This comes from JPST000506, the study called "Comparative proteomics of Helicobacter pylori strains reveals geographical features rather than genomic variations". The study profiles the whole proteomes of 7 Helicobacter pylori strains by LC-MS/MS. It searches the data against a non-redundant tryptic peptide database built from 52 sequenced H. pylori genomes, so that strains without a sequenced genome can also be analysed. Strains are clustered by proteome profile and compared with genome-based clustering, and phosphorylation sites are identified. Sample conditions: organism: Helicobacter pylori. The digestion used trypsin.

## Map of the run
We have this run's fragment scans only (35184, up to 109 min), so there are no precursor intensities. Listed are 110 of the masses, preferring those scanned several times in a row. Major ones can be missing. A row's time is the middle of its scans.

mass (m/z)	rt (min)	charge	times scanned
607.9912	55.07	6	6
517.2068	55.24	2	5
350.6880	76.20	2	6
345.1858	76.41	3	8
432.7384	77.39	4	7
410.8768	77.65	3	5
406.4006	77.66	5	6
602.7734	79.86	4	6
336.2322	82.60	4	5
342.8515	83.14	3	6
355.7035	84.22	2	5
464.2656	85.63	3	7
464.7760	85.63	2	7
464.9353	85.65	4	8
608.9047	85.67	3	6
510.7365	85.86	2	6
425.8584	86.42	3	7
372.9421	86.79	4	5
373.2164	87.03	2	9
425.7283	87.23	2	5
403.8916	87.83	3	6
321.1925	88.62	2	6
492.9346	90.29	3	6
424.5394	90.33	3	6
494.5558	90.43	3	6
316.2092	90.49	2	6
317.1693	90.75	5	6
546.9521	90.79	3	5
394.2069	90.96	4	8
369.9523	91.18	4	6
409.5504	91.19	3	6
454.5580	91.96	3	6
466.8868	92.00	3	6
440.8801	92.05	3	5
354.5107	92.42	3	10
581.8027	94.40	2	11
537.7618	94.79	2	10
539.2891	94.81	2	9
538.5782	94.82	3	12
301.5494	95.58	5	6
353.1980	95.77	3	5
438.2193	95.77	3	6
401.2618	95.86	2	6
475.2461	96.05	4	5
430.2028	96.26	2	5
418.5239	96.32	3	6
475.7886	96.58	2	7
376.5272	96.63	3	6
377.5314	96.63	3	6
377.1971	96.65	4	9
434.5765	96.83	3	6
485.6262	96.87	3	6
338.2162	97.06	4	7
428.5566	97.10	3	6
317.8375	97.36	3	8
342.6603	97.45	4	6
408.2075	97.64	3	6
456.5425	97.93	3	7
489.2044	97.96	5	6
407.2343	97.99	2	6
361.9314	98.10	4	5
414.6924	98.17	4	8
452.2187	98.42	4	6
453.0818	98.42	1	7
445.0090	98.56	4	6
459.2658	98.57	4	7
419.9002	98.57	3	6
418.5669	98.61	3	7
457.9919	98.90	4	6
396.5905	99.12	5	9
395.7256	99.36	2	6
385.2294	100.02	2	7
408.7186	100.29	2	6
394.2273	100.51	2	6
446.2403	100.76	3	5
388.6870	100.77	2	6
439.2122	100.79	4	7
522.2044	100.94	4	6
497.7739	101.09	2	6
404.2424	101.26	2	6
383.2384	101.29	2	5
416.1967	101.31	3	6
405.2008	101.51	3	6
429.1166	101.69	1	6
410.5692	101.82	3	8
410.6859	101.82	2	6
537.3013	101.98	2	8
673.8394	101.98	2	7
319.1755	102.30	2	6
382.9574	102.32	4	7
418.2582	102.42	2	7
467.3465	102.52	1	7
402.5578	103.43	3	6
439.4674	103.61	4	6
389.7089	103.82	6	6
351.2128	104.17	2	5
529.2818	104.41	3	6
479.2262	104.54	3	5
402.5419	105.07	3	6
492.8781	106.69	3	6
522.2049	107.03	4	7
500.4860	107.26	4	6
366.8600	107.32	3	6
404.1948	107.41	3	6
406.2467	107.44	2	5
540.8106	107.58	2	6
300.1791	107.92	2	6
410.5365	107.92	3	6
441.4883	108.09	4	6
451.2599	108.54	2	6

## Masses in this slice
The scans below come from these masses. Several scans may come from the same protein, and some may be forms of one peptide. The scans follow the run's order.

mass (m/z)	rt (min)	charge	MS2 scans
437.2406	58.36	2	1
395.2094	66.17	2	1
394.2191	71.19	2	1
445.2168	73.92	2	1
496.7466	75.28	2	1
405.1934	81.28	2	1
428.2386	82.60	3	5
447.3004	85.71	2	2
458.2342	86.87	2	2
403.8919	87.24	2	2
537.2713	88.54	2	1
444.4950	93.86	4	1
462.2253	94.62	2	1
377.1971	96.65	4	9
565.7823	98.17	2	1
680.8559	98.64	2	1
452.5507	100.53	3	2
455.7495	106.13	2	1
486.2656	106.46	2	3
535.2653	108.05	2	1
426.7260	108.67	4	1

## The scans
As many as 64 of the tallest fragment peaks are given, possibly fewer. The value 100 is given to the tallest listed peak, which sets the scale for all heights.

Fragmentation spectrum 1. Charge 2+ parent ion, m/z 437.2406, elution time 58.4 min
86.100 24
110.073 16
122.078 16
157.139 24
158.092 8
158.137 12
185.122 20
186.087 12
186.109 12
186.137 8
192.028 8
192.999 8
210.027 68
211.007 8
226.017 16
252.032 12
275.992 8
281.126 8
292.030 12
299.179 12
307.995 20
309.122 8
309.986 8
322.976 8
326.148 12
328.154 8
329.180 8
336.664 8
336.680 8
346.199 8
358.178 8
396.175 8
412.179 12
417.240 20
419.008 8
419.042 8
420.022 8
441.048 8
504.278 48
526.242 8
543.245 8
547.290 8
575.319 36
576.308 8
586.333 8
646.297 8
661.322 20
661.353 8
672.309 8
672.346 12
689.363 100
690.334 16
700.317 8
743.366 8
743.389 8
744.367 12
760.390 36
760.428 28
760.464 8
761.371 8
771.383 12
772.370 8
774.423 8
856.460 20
Ions assigned: 86.100 -> a1, 157.139 -> a2, 185.122 -> b2, 299.179 -> b3, 329.180 -> y3-NH3, 336.664 -> y7-NH3++, 346.199 -> y3, 417.240 -> y4, 504.278 -> y5, 575.319 -> y6, 672.346 -> y7-NH3, 689.363 -> y7, 743.366 -> y8-NH3, 760.390 -> y8
Matches:
  LANASAQAK [medium, 75%]
  IANASAQAK [very low, 25%]

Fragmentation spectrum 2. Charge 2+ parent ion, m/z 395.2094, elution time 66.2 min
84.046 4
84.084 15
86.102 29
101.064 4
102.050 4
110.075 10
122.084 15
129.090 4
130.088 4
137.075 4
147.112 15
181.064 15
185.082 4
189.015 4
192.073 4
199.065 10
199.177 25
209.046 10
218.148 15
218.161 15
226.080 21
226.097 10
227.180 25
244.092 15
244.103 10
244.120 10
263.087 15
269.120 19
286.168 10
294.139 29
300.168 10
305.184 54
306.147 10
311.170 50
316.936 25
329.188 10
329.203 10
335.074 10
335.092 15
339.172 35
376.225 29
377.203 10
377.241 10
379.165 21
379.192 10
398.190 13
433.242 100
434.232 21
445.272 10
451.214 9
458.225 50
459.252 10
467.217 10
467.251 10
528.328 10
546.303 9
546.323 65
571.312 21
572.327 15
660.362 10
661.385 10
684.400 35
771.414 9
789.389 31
Ions assigned: 84.046 -> Imm-E-H2O, 130.088 -> y1-NH3, 147.112 -> y1, 218.148 -> y2, 226.080 -> b2-H2O, 244.092 -> b2, 305.184 -> y3, 329.188 -> a3, 339.172 -> b3-H2O, 376.225 -> y4, 433.242 -> y5, 467.217 -> b5-H2O, 546.323 -> y6, 660.362 -> y7
Matches:
  ENLGASAK [high, 99%]

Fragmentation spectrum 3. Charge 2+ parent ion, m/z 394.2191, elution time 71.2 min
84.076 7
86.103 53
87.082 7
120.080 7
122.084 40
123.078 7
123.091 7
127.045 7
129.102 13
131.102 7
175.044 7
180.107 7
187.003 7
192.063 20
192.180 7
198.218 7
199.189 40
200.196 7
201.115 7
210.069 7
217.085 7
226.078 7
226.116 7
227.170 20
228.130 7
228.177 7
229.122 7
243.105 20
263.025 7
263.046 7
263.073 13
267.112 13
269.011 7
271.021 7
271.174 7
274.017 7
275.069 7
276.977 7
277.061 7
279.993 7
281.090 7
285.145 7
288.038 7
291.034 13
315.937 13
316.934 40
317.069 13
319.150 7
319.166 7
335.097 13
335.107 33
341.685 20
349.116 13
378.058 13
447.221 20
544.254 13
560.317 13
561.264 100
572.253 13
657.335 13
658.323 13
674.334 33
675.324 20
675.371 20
Ions assigned: 129.102 -> y1-H2O, 227.170 -> b2, 228.177 -> b2 iso1, 319.166 -> y3, 447.221 -> y4, 544.254 -> y5-NH3, 561.264 -> y5, 657.335 -> y6-NH3, 674.334 -> y6
Matches:
  ILNQGDK [high, 99%]

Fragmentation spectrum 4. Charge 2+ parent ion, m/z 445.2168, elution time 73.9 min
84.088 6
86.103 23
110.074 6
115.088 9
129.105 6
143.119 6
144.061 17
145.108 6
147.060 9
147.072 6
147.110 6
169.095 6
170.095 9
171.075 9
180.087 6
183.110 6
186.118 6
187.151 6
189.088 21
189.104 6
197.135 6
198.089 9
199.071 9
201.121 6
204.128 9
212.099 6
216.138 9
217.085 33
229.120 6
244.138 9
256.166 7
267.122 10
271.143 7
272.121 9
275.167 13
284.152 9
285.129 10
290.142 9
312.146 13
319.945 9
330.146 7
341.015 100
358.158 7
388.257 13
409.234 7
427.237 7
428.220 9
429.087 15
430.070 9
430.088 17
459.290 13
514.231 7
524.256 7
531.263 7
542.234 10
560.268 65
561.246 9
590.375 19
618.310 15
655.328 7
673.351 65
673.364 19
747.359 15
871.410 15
Ions assigned: 129.105 -> y1-H2O, 147.110 -> y1, 189.088 -> a2, 199.071 -> b2-H2O, 216.138 -> y2-H2O, 217.085 -> b2, 272.121 -> y5-NH3++, 312.146 -> b3-H2O, 427.237 -> y4-H2O, 428.220 -> y4-NH3, 542.234 -> b5, 560.268 -> y5, 655.328 -> y6-H2O, 673.351 -> y6
Matches:
  DTIDPNSK [high, 99%]

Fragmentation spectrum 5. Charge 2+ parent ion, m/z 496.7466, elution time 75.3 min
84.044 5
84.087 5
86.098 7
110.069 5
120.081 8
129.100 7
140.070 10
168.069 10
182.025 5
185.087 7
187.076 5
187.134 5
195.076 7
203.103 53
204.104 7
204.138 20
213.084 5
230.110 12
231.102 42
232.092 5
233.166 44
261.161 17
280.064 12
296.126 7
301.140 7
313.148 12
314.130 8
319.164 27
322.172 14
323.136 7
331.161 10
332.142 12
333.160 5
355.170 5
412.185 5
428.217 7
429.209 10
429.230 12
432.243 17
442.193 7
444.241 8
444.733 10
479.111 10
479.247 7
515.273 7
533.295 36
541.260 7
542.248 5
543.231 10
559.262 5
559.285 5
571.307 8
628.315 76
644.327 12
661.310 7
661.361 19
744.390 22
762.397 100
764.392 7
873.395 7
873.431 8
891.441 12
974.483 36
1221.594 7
Ions assigned: 84.044 -> Imm-E-H2O, 86.098 -> Imm-L/I, 129.100 -> y1-H2O, 203.103 -> a2, 204.104 -> a2 iso1, 204.138 -> y2, 213.084 -> b2-H2O, 230.110 -> internal TQ, 231.102 -> b2, 301.140 -> y3-H2O, 313.148 -> internal TQT-H2O, 314.130 -> b3-H2O, 319.164 -> y3, 322.172 -> y6-H2O++, 331.161 -> internal TQT, 332.142 -> b3, 432.243 -> y4, 442.193 -> b4-H2O, 444.241 -> internal TQTI, 515.273 -> y5-H2O, 533.295 -> y5, 543.231 -> b5-H2O, 644.327 -> y6-NH3, 661.361 -> y6, 744.390 -> y7-H2O, 762.397 -> y7, 873.431 -> y8-H2O, 891.441 -> y8
Matches:
  TETQTIDGK [high, 99%]

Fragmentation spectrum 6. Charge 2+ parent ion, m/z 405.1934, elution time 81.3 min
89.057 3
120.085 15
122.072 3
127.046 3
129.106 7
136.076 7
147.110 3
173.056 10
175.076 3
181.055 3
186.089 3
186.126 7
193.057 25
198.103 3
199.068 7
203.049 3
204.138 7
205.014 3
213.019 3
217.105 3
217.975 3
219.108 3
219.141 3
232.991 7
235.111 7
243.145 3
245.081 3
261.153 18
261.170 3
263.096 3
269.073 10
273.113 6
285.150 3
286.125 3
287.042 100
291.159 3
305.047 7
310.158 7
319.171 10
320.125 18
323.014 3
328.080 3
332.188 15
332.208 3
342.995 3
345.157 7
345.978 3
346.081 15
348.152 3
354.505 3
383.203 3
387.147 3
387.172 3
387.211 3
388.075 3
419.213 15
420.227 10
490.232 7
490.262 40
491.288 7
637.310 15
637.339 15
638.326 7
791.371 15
Ions assigned: 147.110 -> y1, 173.056 -> b2, 186.089 -> internal AGG, 186.126 -> y2-H2O, 204.138 -> y2, 243.145 -> y3-H2O, 261.153 -> y3, 310.158 -> y7-H2O++, 319.171 -> y7++, 320.125 -> b3, 332.188 -> y4, 419.213 -> y5, 490.262 -> y6, 637.339 -> y7
Matches:
  GDFASAGGK [high, 99%]

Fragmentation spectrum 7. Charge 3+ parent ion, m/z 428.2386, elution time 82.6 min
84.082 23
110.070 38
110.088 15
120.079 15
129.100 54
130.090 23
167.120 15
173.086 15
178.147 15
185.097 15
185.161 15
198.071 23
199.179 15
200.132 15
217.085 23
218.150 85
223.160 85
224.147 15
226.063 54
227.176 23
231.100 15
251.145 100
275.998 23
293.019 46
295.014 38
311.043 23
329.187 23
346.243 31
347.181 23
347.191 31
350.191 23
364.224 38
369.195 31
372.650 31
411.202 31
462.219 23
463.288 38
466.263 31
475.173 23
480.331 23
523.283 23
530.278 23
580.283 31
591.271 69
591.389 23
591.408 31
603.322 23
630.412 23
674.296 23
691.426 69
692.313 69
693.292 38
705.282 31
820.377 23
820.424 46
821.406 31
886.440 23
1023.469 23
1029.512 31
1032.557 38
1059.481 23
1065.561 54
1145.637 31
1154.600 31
Ions assigned: 84.082 -> Imm-K-NH3, 110.070 -> Imm-H, 129.100 -> y1-H2O, 130.090 -> y1-NH3, 199.179 -> internal IL-CO, 218.150 -> y2, 223.160 -> a2, 227.176 -> internal IL, 231.100 -> internal TE, 251.145 -> b2, 329.187 -> y3-H2O, 347.191 -> y3, 364.224 -> b3, 462.219 -> y4, 463.288 -> b4, 475.173 -> internal TEDE, 591.271 -> y5, 591.389 -> b5, 674.296 -> y6-H2O, 692.313 -> y6, 820.424 -> y7, 1032.557 -> y9, 1065.561 -> b9, 1145.637 -> y10
Matches:
  HILVKTEDEAK [high, 99%]

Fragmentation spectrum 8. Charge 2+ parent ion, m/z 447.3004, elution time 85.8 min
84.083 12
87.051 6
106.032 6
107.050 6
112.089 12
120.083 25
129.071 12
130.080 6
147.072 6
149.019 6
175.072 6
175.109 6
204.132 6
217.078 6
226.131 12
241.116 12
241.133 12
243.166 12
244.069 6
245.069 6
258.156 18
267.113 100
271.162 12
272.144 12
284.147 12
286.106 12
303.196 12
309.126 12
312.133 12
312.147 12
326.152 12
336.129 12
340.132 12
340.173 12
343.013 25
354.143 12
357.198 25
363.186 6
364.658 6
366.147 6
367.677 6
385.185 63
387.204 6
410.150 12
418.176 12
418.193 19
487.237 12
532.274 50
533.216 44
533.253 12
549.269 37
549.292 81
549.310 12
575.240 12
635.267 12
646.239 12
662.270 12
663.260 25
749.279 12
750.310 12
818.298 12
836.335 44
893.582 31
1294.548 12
Ions assigned: 84.083 -> Imm-K-NH3, 204.132 -> y2, 303.196 -> y3, 893.582 -> precursor
Matches:
  KVLHIVGK [low, 50%]

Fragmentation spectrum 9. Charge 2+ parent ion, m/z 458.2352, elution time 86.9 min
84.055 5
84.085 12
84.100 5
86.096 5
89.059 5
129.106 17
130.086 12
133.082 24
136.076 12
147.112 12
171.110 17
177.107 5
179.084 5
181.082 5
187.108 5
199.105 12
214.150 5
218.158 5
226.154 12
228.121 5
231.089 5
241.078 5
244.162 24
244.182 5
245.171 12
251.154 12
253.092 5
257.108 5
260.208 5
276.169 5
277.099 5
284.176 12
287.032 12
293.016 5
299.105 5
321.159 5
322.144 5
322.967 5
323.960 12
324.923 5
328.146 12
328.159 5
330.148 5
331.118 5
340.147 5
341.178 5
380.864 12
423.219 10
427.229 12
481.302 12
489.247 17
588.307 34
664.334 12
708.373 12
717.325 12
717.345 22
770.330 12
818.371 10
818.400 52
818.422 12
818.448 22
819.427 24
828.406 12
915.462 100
Ions assigned: 130.086 -> y1-NH3, 147.112 -> y1, 171.110 -> a2, 199.105 -> b2, 226.154 -> y2-H2O, 244.162 -> y2, 328.146 -> b3, 341.178 -> y3-NH3, 489.247 -> y4, 588.307 -> y5, 717.345 -> y6, 818.400 -> y7
Matches:
  PTEVMNPK [high, 99%]

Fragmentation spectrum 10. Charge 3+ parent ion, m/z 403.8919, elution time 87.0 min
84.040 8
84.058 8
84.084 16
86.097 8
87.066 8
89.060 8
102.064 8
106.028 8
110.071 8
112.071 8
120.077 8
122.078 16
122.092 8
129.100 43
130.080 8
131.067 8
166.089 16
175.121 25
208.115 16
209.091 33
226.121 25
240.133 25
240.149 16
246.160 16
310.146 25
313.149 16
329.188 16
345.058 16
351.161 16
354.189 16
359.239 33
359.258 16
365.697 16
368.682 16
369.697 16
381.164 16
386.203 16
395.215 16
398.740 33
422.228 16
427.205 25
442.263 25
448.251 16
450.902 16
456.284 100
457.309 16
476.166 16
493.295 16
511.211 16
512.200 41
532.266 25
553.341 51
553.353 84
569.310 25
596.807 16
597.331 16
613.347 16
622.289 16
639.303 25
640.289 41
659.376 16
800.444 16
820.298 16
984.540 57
Ions assigned: 84.084 -> Imm-K-NH3, 86.097 -> Imm-L/I, 175.121 -> y1, 208.115 -> b2-H2O, 209.091 -> b2-NH3, 226.121 -> b2, 246.160 -> y2, 310.146 -> b3-NH3, 359.239 -> y3, 368.682 -> b7-H2O++, 398.740 -> y7++, 442.263 -> y8++, 456.284 -> y4, 511.211 -> b5-H2O, 512.200 -> b5-NH3, 553.341 -> y5, 639.303 -> b6-H2O, 640.289 -> b6-NH3, 984.540 -> y9
Matches:
  QPTSDKPPIAR [high, 99%]

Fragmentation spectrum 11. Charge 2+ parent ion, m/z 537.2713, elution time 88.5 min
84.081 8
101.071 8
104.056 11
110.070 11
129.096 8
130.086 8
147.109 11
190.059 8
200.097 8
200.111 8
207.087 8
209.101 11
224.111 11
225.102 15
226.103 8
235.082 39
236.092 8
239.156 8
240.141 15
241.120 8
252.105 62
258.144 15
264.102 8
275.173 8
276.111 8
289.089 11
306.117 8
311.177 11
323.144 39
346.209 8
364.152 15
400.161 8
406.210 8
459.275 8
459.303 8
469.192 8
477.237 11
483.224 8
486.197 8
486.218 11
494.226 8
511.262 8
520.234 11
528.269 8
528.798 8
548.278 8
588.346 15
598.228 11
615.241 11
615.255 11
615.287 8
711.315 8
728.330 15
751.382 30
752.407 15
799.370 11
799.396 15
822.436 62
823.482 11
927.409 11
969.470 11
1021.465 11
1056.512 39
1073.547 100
Ions assigned: 84.081 -> Imm-K-NH3, 101.071 -> Imm-Q, 110.070 -> Imm-H, 130.086 -> y1-NH3, 147.109 -> y1, 209.101 -> internal HA, 224.111 -> a2, 235.082 -> b2-NH3, 252.105 -> b2, 258.144 -> y2-NH3, 275.173 -> y2, 306.117 -> b3-NH3, 323.144 -> b3, 346.209 -> y3, 364.152 -> internal AYE, 459.303 -> y4, 469.192 -> b4-NH3, 477.237 -> internal AYEI, 486.218 -> b4, 528.269 -> precursor-H2O++, 588.346 -> y5, 598.228 -> b5-NH3, 615.255 -> b5, 711.315 -> b6-NH3, 728.330 -> b6, 751.382 -> y6, 799.370 -> b7, 822.436 -> y7, 927.409 -> b8, 1073.547 -> precursor
Matches:
  NHAYEIAQK [high, 99%]

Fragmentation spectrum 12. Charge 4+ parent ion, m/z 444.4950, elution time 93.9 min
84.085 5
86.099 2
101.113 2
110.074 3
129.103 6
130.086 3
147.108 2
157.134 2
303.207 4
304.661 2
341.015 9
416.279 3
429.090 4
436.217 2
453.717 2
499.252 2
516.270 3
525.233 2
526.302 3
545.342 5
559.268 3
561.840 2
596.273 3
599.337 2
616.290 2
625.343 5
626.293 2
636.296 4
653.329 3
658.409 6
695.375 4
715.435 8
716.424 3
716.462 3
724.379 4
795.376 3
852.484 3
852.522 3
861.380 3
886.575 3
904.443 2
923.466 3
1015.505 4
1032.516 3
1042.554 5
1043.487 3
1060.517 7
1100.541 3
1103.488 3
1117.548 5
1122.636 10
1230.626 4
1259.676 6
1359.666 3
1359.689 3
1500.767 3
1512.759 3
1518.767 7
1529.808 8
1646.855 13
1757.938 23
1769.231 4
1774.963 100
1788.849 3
Ions assigned: 86.099 -> Imm-L/I, 110.074 -> Imm-H, 129.103 -> b2++, 130.086 -> y1-NH3, 147.108 -> y1, 303.207 -> y3, 416.279 -> y4, 453.717 -> b9-NH3++, 499.252 -> b5-NH3, 516.270 -> b5, 526.302 -> y10++, 545.342 -> y5, 559.268 -> b11++, 625.343 -> a6, 636.296 -> b6-NH3, 653.329 -> b6, 658.409 -> y6, 715.435 -> y7, 724.379 -> b7, 852.484 -> y8, 923.466 -> b9, 1032.516 -> a10, 1042.554 -> b10-H2O, 1043.487 -> b10-NH3, 1060.517 -> b10, 1100.541 -> b11-NH3, 1117.548 -> b11, 1122.636 -> y11, 1230.626 -> b12, 1259.676 -> y12, 1359.666 -> b13, 1500.767 -> y15-H2O, 1512.759 -> b15-NH3, 1518.767 -> y15, 1529.808 -> b15, 1646.855 -> y16, 1774.963 -> precursor
Matches:
  KKGSDHAAQHGIELGVK [high, 99%]

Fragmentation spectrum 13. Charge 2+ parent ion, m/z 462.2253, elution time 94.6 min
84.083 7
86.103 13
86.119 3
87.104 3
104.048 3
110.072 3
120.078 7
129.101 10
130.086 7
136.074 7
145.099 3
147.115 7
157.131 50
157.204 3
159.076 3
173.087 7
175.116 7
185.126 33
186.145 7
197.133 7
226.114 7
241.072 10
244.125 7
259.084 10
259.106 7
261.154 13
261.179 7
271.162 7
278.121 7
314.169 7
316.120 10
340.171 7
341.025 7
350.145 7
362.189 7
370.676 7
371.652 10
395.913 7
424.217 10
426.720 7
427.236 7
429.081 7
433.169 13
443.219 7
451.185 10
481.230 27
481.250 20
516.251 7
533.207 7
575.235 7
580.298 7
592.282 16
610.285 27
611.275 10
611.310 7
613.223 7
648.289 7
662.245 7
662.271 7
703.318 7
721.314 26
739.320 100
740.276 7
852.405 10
Ions assigned: 84.083 -> Imm-K-NH3, 129.101 -> y1-H2O, 130.086 -> y1-NH3, 136.074 -> Imm-Y, 147.115 -> y1, 157.131 -> a2, 185.126 -> b2, 244.125 -> y2-NH3, 261.154 -> y2, 314.169 -> b3, 424.217 -> y3, 426.720 -> y7++, 443.219 -> b4, 481.250 -> y4, 592.282 -> y5-H2O, 610.285 -> y5, 721.314 -> y6-H2O, 739.320 -> y6, 852.405 -> y7
Matches:
  ALEEGYNK [high, 99%]

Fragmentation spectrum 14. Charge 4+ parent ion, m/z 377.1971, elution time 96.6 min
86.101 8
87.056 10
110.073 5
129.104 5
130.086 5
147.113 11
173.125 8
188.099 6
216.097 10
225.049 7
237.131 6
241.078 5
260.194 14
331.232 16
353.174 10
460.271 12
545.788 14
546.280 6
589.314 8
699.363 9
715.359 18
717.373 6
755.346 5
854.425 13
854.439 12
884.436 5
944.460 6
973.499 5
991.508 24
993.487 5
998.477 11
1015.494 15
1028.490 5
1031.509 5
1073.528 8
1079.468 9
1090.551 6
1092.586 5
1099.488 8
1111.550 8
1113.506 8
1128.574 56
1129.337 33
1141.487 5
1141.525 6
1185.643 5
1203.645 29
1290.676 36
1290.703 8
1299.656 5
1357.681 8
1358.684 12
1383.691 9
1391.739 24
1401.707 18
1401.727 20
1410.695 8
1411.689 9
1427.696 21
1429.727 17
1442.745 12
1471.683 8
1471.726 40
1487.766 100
Ions assigned: 87.056 -> a1, 110.073 -> Imm-H, 129.104 -> y1-H2O, 130.086 -> y1-NH3, 147.113 -> y1, 188.099 -> a2, 216.097 -> b2, 260.194 -> y2, 331.232 -> y3, 460.271 -> y4, 545.788 -> y9++, 589.314 -> y5, 699.363 -> y6-H2O, 717.373 -> y6, 854.439 -> y7, 973.499 -> y8-H2O, 991.508 -> y8, 1028.490 -> b9-H2O, 1073.528 -> y9-NH3, 1090.551 -> y9, 1185.643 -> y10-H2O, 1203.645 -> y10, 1290.676 -> y11, 1391.739 -> y12
Matches:
  NTSIVHHQEEALK [high, 99%]

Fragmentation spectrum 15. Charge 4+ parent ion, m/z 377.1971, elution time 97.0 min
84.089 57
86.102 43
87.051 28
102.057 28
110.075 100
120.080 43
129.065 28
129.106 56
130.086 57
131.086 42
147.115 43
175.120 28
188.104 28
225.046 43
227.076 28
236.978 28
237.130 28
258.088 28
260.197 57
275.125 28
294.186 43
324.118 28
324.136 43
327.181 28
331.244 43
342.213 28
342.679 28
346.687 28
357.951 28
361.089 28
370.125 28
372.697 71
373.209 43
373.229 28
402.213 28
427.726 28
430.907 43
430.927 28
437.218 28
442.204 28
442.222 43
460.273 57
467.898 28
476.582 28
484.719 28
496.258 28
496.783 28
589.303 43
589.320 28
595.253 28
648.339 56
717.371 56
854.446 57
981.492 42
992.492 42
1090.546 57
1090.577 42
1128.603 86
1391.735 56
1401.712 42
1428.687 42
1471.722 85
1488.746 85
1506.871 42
The same precursor as scan 14 and at about the same time. The peaks in common include scan 14's y1, y2, y4, y5, y6, y7 and y12.
Ions assigned: 102.057 -> Imm-E, 110.075 -> Imm-H, 129.106 -> y1-H2O, 130.086 -> y1-NH3, 147.115 -> y1, 188.104 -> a2, 260.197 -> y2, 275.125 -> a3, 331.244 -> y3, 372.697 -> precursor-H2O++++, 427.726 -> y7++, 430.907 -> y11+++, 460.273 -> y4, 496.258 -> y8++, 589.320 -> y5, 717.371 -> y6, 854.446 -> y7, 1090.577 -> y9, 1391.735 -> y12
Matches:
  NTSIVHHQEEALK [high, 99%]

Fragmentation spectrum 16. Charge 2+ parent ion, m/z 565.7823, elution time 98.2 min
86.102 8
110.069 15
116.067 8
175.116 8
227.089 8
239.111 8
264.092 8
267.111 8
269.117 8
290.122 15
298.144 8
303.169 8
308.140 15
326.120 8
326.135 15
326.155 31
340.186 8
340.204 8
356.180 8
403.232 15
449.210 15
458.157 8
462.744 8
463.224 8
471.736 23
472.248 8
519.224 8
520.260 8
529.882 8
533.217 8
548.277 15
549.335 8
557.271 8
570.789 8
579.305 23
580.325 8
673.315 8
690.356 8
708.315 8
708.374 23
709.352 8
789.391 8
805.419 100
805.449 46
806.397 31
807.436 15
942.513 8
Ions assigned: 110.069 -> Imm-H, 175.116 -> y1, 239.111 -> internal TH, 298.144 -> a3, 303.169 -> y2, 308.140 -> b3-H2O, 326.155 -> b3, 340.186 -> internal PEI, 449.210 -> y3-NH3, 462.744 -> y7-H2O++, 463.224 -> y7-NH3++, 471.736 -> y7++, 557.271 -> precursor-NH3++, 579.305 -> y4, 690.356 -> y5-H2O, 708.374 -> y5, 805.419 -> y6, 942.513 -> y7
Matches:
  STHPEIYQR [high, 99%]

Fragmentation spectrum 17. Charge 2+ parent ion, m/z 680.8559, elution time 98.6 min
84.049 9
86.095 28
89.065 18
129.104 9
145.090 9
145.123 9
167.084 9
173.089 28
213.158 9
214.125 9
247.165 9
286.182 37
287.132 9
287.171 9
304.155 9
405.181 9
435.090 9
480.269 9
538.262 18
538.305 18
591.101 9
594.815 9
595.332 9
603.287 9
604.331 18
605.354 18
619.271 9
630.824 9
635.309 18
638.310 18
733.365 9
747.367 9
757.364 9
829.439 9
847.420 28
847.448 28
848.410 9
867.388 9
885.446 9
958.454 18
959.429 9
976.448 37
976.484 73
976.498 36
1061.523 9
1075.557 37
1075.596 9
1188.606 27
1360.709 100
Ions assigned: 86.095 -> Imm-L/I, 145.090 -> a2, 173.089 -> b2, 213.158 -> internal LV, 286.182 -> b3, 287.132 -> y2-NH3, 304.155 -> y2, 538.262 -> y9++, 594.815 -> y10++, 604.331 -> y5, 733.365 -> y6, 757.364 -> b7, 829.439 -> y7-H2O, 847.420 -> y7, 848.410 -> y7 iso1, 958.454 -> y8-H2O, 959.429 -> y8-NH3, 976.484 -> y8, 1075.557 -> y9, 1188.606 -> y10
Matches:
  TALVENEAKTER [high, 99%]

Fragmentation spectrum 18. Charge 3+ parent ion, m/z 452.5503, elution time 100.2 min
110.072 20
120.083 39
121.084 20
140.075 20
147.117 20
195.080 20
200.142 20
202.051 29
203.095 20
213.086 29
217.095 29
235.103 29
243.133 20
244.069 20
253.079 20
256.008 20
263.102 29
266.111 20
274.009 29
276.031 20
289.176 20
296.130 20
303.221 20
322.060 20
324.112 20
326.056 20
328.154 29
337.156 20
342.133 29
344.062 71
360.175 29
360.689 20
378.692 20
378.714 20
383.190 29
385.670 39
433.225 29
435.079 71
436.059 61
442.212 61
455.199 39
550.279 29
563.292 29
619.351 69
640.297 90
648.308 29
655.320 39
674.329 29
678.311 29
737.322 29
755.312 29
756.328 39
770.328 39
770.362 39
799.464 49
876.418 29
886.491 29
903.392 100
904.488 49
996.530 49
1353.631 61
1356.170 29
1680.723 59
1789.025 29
Ions assigned: 110.072 -> Imm-H, 147.117 -> y1, 203.095 -> a2, 213.086 -> b2-H2O, 328.154 -> y5++, 342.133 -> b3-H2O, 385.670 -> y6++, 433.225 -> y7-H2O++, 442.212 -> y7++, 455.199 -> b4-H2O, 563.292 -> y9++, 655.320 -> y5, 770.328 -> y6, 996.530 -> y8
Matches:
  ETELIDHQQDK [high, 99%]

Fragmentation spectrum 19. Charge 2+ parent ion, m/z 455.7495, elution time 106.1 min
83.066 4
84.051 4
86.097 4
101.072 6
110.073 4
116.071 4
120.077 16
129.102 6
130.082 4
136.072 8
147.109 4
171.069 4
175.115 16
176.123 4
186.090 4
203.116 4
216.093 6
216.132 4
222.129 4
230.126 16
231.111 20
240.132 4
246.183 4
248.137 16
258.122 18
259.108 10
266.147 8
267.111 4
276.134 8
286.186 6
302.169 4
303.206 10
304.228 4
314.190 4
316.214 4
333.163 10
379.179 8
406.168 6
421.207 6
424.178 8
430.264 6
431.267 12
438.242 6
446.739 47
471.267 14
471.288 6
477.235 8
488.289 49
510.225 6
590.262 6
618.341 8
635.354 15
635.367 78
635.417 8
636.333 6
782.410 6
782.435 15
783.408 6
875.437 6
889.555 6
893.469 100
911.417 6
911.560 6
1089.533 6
Ions assigned: 101.072 -> a1, 120.077 -> Imm-F, 175.115 -> y1, 248.137 -> a2, 258.122 -> b2-H2O, 259.108 -> b2-NH3, 276.134 -> b2, 286.186 -> y2-NH3, 303.206 -> y2, 406.168 -> b3-NH3, 431.267 -> y3, 446.739 -> precursor-H2O++, 471.267 -> y4-NH3, 488.289 -> y4, 590.262 -> b5-H2O, 618.341 -> y5-NH3, 635.367 -> y5, 782.435 -> y6
Matches:
  QFFGQKR [high, 99%]

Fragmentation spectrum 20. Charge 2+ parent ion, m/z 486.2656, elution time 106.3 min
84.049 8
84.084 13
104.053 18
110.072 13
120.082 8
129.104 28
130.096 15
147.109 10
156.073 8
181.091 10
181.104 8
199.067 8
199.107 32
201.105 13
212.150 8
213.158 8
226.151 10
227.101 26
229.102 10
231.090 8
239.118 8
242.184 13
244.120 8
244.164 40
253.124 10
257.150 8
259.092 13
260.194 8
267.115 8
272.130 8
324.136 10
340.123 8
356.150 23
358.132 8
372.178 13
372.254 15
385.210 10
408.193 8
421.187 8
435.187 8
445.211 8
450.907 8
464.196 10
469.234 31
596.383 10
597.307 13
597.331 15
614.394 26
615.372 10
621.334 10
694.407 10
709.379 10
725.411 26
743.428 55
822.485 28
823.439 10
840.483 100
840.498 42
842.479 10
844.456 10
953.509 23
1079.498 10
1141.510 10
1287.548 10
Ions assigned: 104.053 -> Imm-M, 129.104 -> y1-H2O, 147.109 -> y1, 201.105 -> a2, 226.151 -> y2-H2O, 229.102 -> b2, 244.164 -> y2, 340.123 -> b3-H2O, 358.132 -> b3, 372.178 -> internal EEL, 372.254 -> y3, 469.234 -> internal PEEL, 596.383 -> y5-H2O, 614.394 -> y5, 725.411 -> y6-H2O, 743.428 -> y6, 822.485 -> y7-H2O, 823.439 -> y7-NH3, 840.483 -> y7
Matches:
  MPEELKPK [high, 99%]

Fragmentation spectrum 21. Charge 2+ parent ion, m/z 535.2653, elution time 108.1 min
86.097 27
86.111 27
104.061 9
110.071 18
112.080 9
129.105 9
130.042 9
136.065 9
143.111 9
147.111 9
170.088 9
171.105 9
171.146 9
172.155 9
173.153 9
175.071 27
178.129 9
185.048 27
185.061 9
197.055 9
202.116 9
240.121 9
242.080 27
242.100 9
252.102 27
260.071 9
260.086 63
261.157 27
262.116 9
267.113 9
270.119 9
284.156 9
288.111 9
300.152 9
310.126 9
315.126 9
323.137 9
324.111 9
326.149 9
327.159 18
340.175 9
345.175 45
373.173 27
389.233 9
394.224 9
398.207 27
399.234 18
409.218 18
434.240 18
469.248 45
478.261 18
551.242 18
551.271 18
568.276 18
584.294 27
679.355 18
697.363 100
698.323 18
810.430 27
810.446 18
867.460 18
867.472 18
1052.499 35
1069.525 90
Ions assigned: 86.097 -> Imm-L/I, 110.071 -> Imm-H, 129.105 -> y1-H2O, 147.111 -> y1, 175.071 -> a2, 185.061 -> b2-H2O, 242.080 -> b3-H2O, 260.086 -> b3, 261.157 -> y2, 300.152 -> internal LDA, 340.175 -> y6-H2O++, 345.175 -> a4, 373.173 -> b4, 398.207 -> y3, 434.240 -> y8++, 469.248 -> y4, 584.294 -> y5, 679.355 -> y6-H2O, 697.363 -> y6, 810.446 -> y7, 867.472 -> y8, 1069.525 -> precursor
Matches:
  DSGILDAHNK [high, 99%]

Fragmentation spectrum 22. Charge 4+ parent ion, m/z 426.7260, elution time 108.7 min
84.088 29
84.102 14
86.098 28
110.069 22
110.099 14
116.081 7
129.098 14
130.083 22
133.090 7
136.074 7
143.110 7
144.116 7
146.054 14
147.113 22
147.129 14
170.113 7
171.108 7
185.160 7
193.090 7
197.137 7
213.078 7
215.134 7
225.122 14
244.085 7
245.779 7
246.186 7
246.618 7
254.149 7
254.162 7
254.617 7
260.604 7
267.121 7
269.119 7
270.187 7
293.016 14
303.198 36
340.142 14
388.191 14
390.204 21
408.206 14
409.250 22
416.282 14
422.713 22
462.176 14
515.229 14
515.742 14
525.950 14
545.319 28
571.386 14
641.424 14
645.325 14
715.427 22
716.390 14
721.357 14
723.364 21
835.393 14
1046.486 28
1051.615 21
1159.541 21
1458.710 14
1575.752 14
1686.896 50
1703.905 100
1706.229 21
Ions assigned: 86.098 -> Imm-L/I, 110.069 -> Imm-H, 130.083 -> y1-NH3, 147.113 -> y1, 246.186 -> y2, 303.198 -> y3, 416.282 -> y4, 515.229 -> b10-NH3++, 545.319 -> y5, 715.427 -> y7, 721.357 -> b14-NH3++, 835.393 -> b8-NH3, 1046.486 -> b10, 1051.615 -> y10, 1159.541 -> b11, 1458.710 -> b14
Matches:
  (cam)-KGSDHAAQHGIELGVK [low, 40%]
  KGSDH(cam)AAQHGIELGVK [very low, 15%]
  KGSDHAAQH(cam)GIELGVK [very low, 10%]

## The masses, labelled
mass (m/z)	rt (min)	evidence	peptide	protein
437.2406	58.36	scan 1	LANASAQAK (I or L uncertain)	babB
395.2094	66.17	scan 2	ENLGASAK	babB
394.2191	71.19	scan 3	ILNQGDK	a variant or close relative of Lipid A biosynthesis lauroyl acyltransferase (A0ABD7CBL6)
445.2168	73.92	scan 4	DTIDPNSK	HP_0175 (or a close relative)
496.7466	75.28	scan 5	TETQTIDGK	babB
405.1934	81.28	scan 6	GDFASAGGK	alaS
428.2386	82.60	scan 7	HILVKTEDEAK	HP_0175 (or a close relative)
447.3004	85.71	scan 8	KVLHIVGK (uncertain)	tRNA 2-thiocytidine(32) synthetase TtcA (A0A0B2EHT0), if the peptide is right
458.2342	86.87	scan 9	PTEVMNPK	3-oxoacyl-[acyl-carrier-protein] synthase 2 (A0AB37UZL3)
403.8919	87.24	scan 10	QPTSDKPPIAR	tRNA 2-thiocytidine(32) synthetase TtcA (A0A0B2EHT0)
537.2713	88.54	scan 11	NHAYEIAQK	purD
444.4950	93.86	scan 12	KKGSDHAAQHGIELGVK	babB
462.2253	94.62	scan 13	ALEEGYNK	tRNA 2-thiocytidine(32) synthetase TtcA (A0A0B2EHT0)
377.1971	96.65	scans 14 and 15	NTSIVHHQEEALK	purD
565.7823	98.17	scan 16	STHPEIYQR	Lipid A biosynthesis lauroyl acyltransferase (A0ABD7CBL6)
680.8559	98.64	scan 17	TALVENEAKTER	a variant or close relative of HP_0175
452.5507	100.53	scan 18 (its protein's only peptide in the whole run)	ETELIDHQQDK	TIGR00366 family protein (A0AAE5P0G6) (rests on one peptide)
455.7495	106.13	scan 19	QFFGQKR	babB
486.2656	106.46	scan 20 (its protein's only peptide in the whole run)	MPEELKPK	Oxidoreductase (A0A1Q9J888) (rests on one peptide)
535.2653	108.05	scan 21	DSGILDAHNK	3-oxoacyl-[acyl-carrier-protein] synthase 2 (A0AB37UZL3)
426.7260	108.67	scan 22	(cam)-KGSDHAAQHGIELGVK (only a guess)	babB, if the peptide is right

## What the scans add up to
- Scans 1, 2, 5, 12 and 19: 5 peptides of Adhesin-binding fucosylated histo-blood group antigen (babB, Q7WV74). These scans cover residues 84-91, 233-241, 377-385, 577-583 and 695-711 of its 736 residues. Scan 22 may belong here too.
- Scans 3 and 16: 2 peptides of Lipid A biosynthesis lauroyl acyltransferase (HGK51_01440, A0ABD7CBL6) or of its close relatives.
- Scans 4, 7 and 17: 3 peptides of Putative peptidyl-prolyl cis-trans isomerase HP_0175 (HP_0175, P56112) or of its close relatives.
- Scans 9 and 21: 2 peptides of 3-oxoacyl-[acyl-carrier-protein] synthase 2 (EC547_02795, A0AB37UZL3). These scans cover residues 57-64 and 86-95 of its 412 residues.
- Scans 10 and 13: 2 peptides of tRNA 2-thiocytidine(32) synthetase TtcA (RGC53_07425, A0A0B2EHT0). These scans cover residues 123-130 and 202-212 of its 253 residues. Scan 8 may belong here too.
- Scans 11, 14 and 15: 2 peptides of Phosphoribosylamine--glycine ligase (purD, Q9ZK07). These scans cover residues 152-164 and 393-401 of its 424 residues.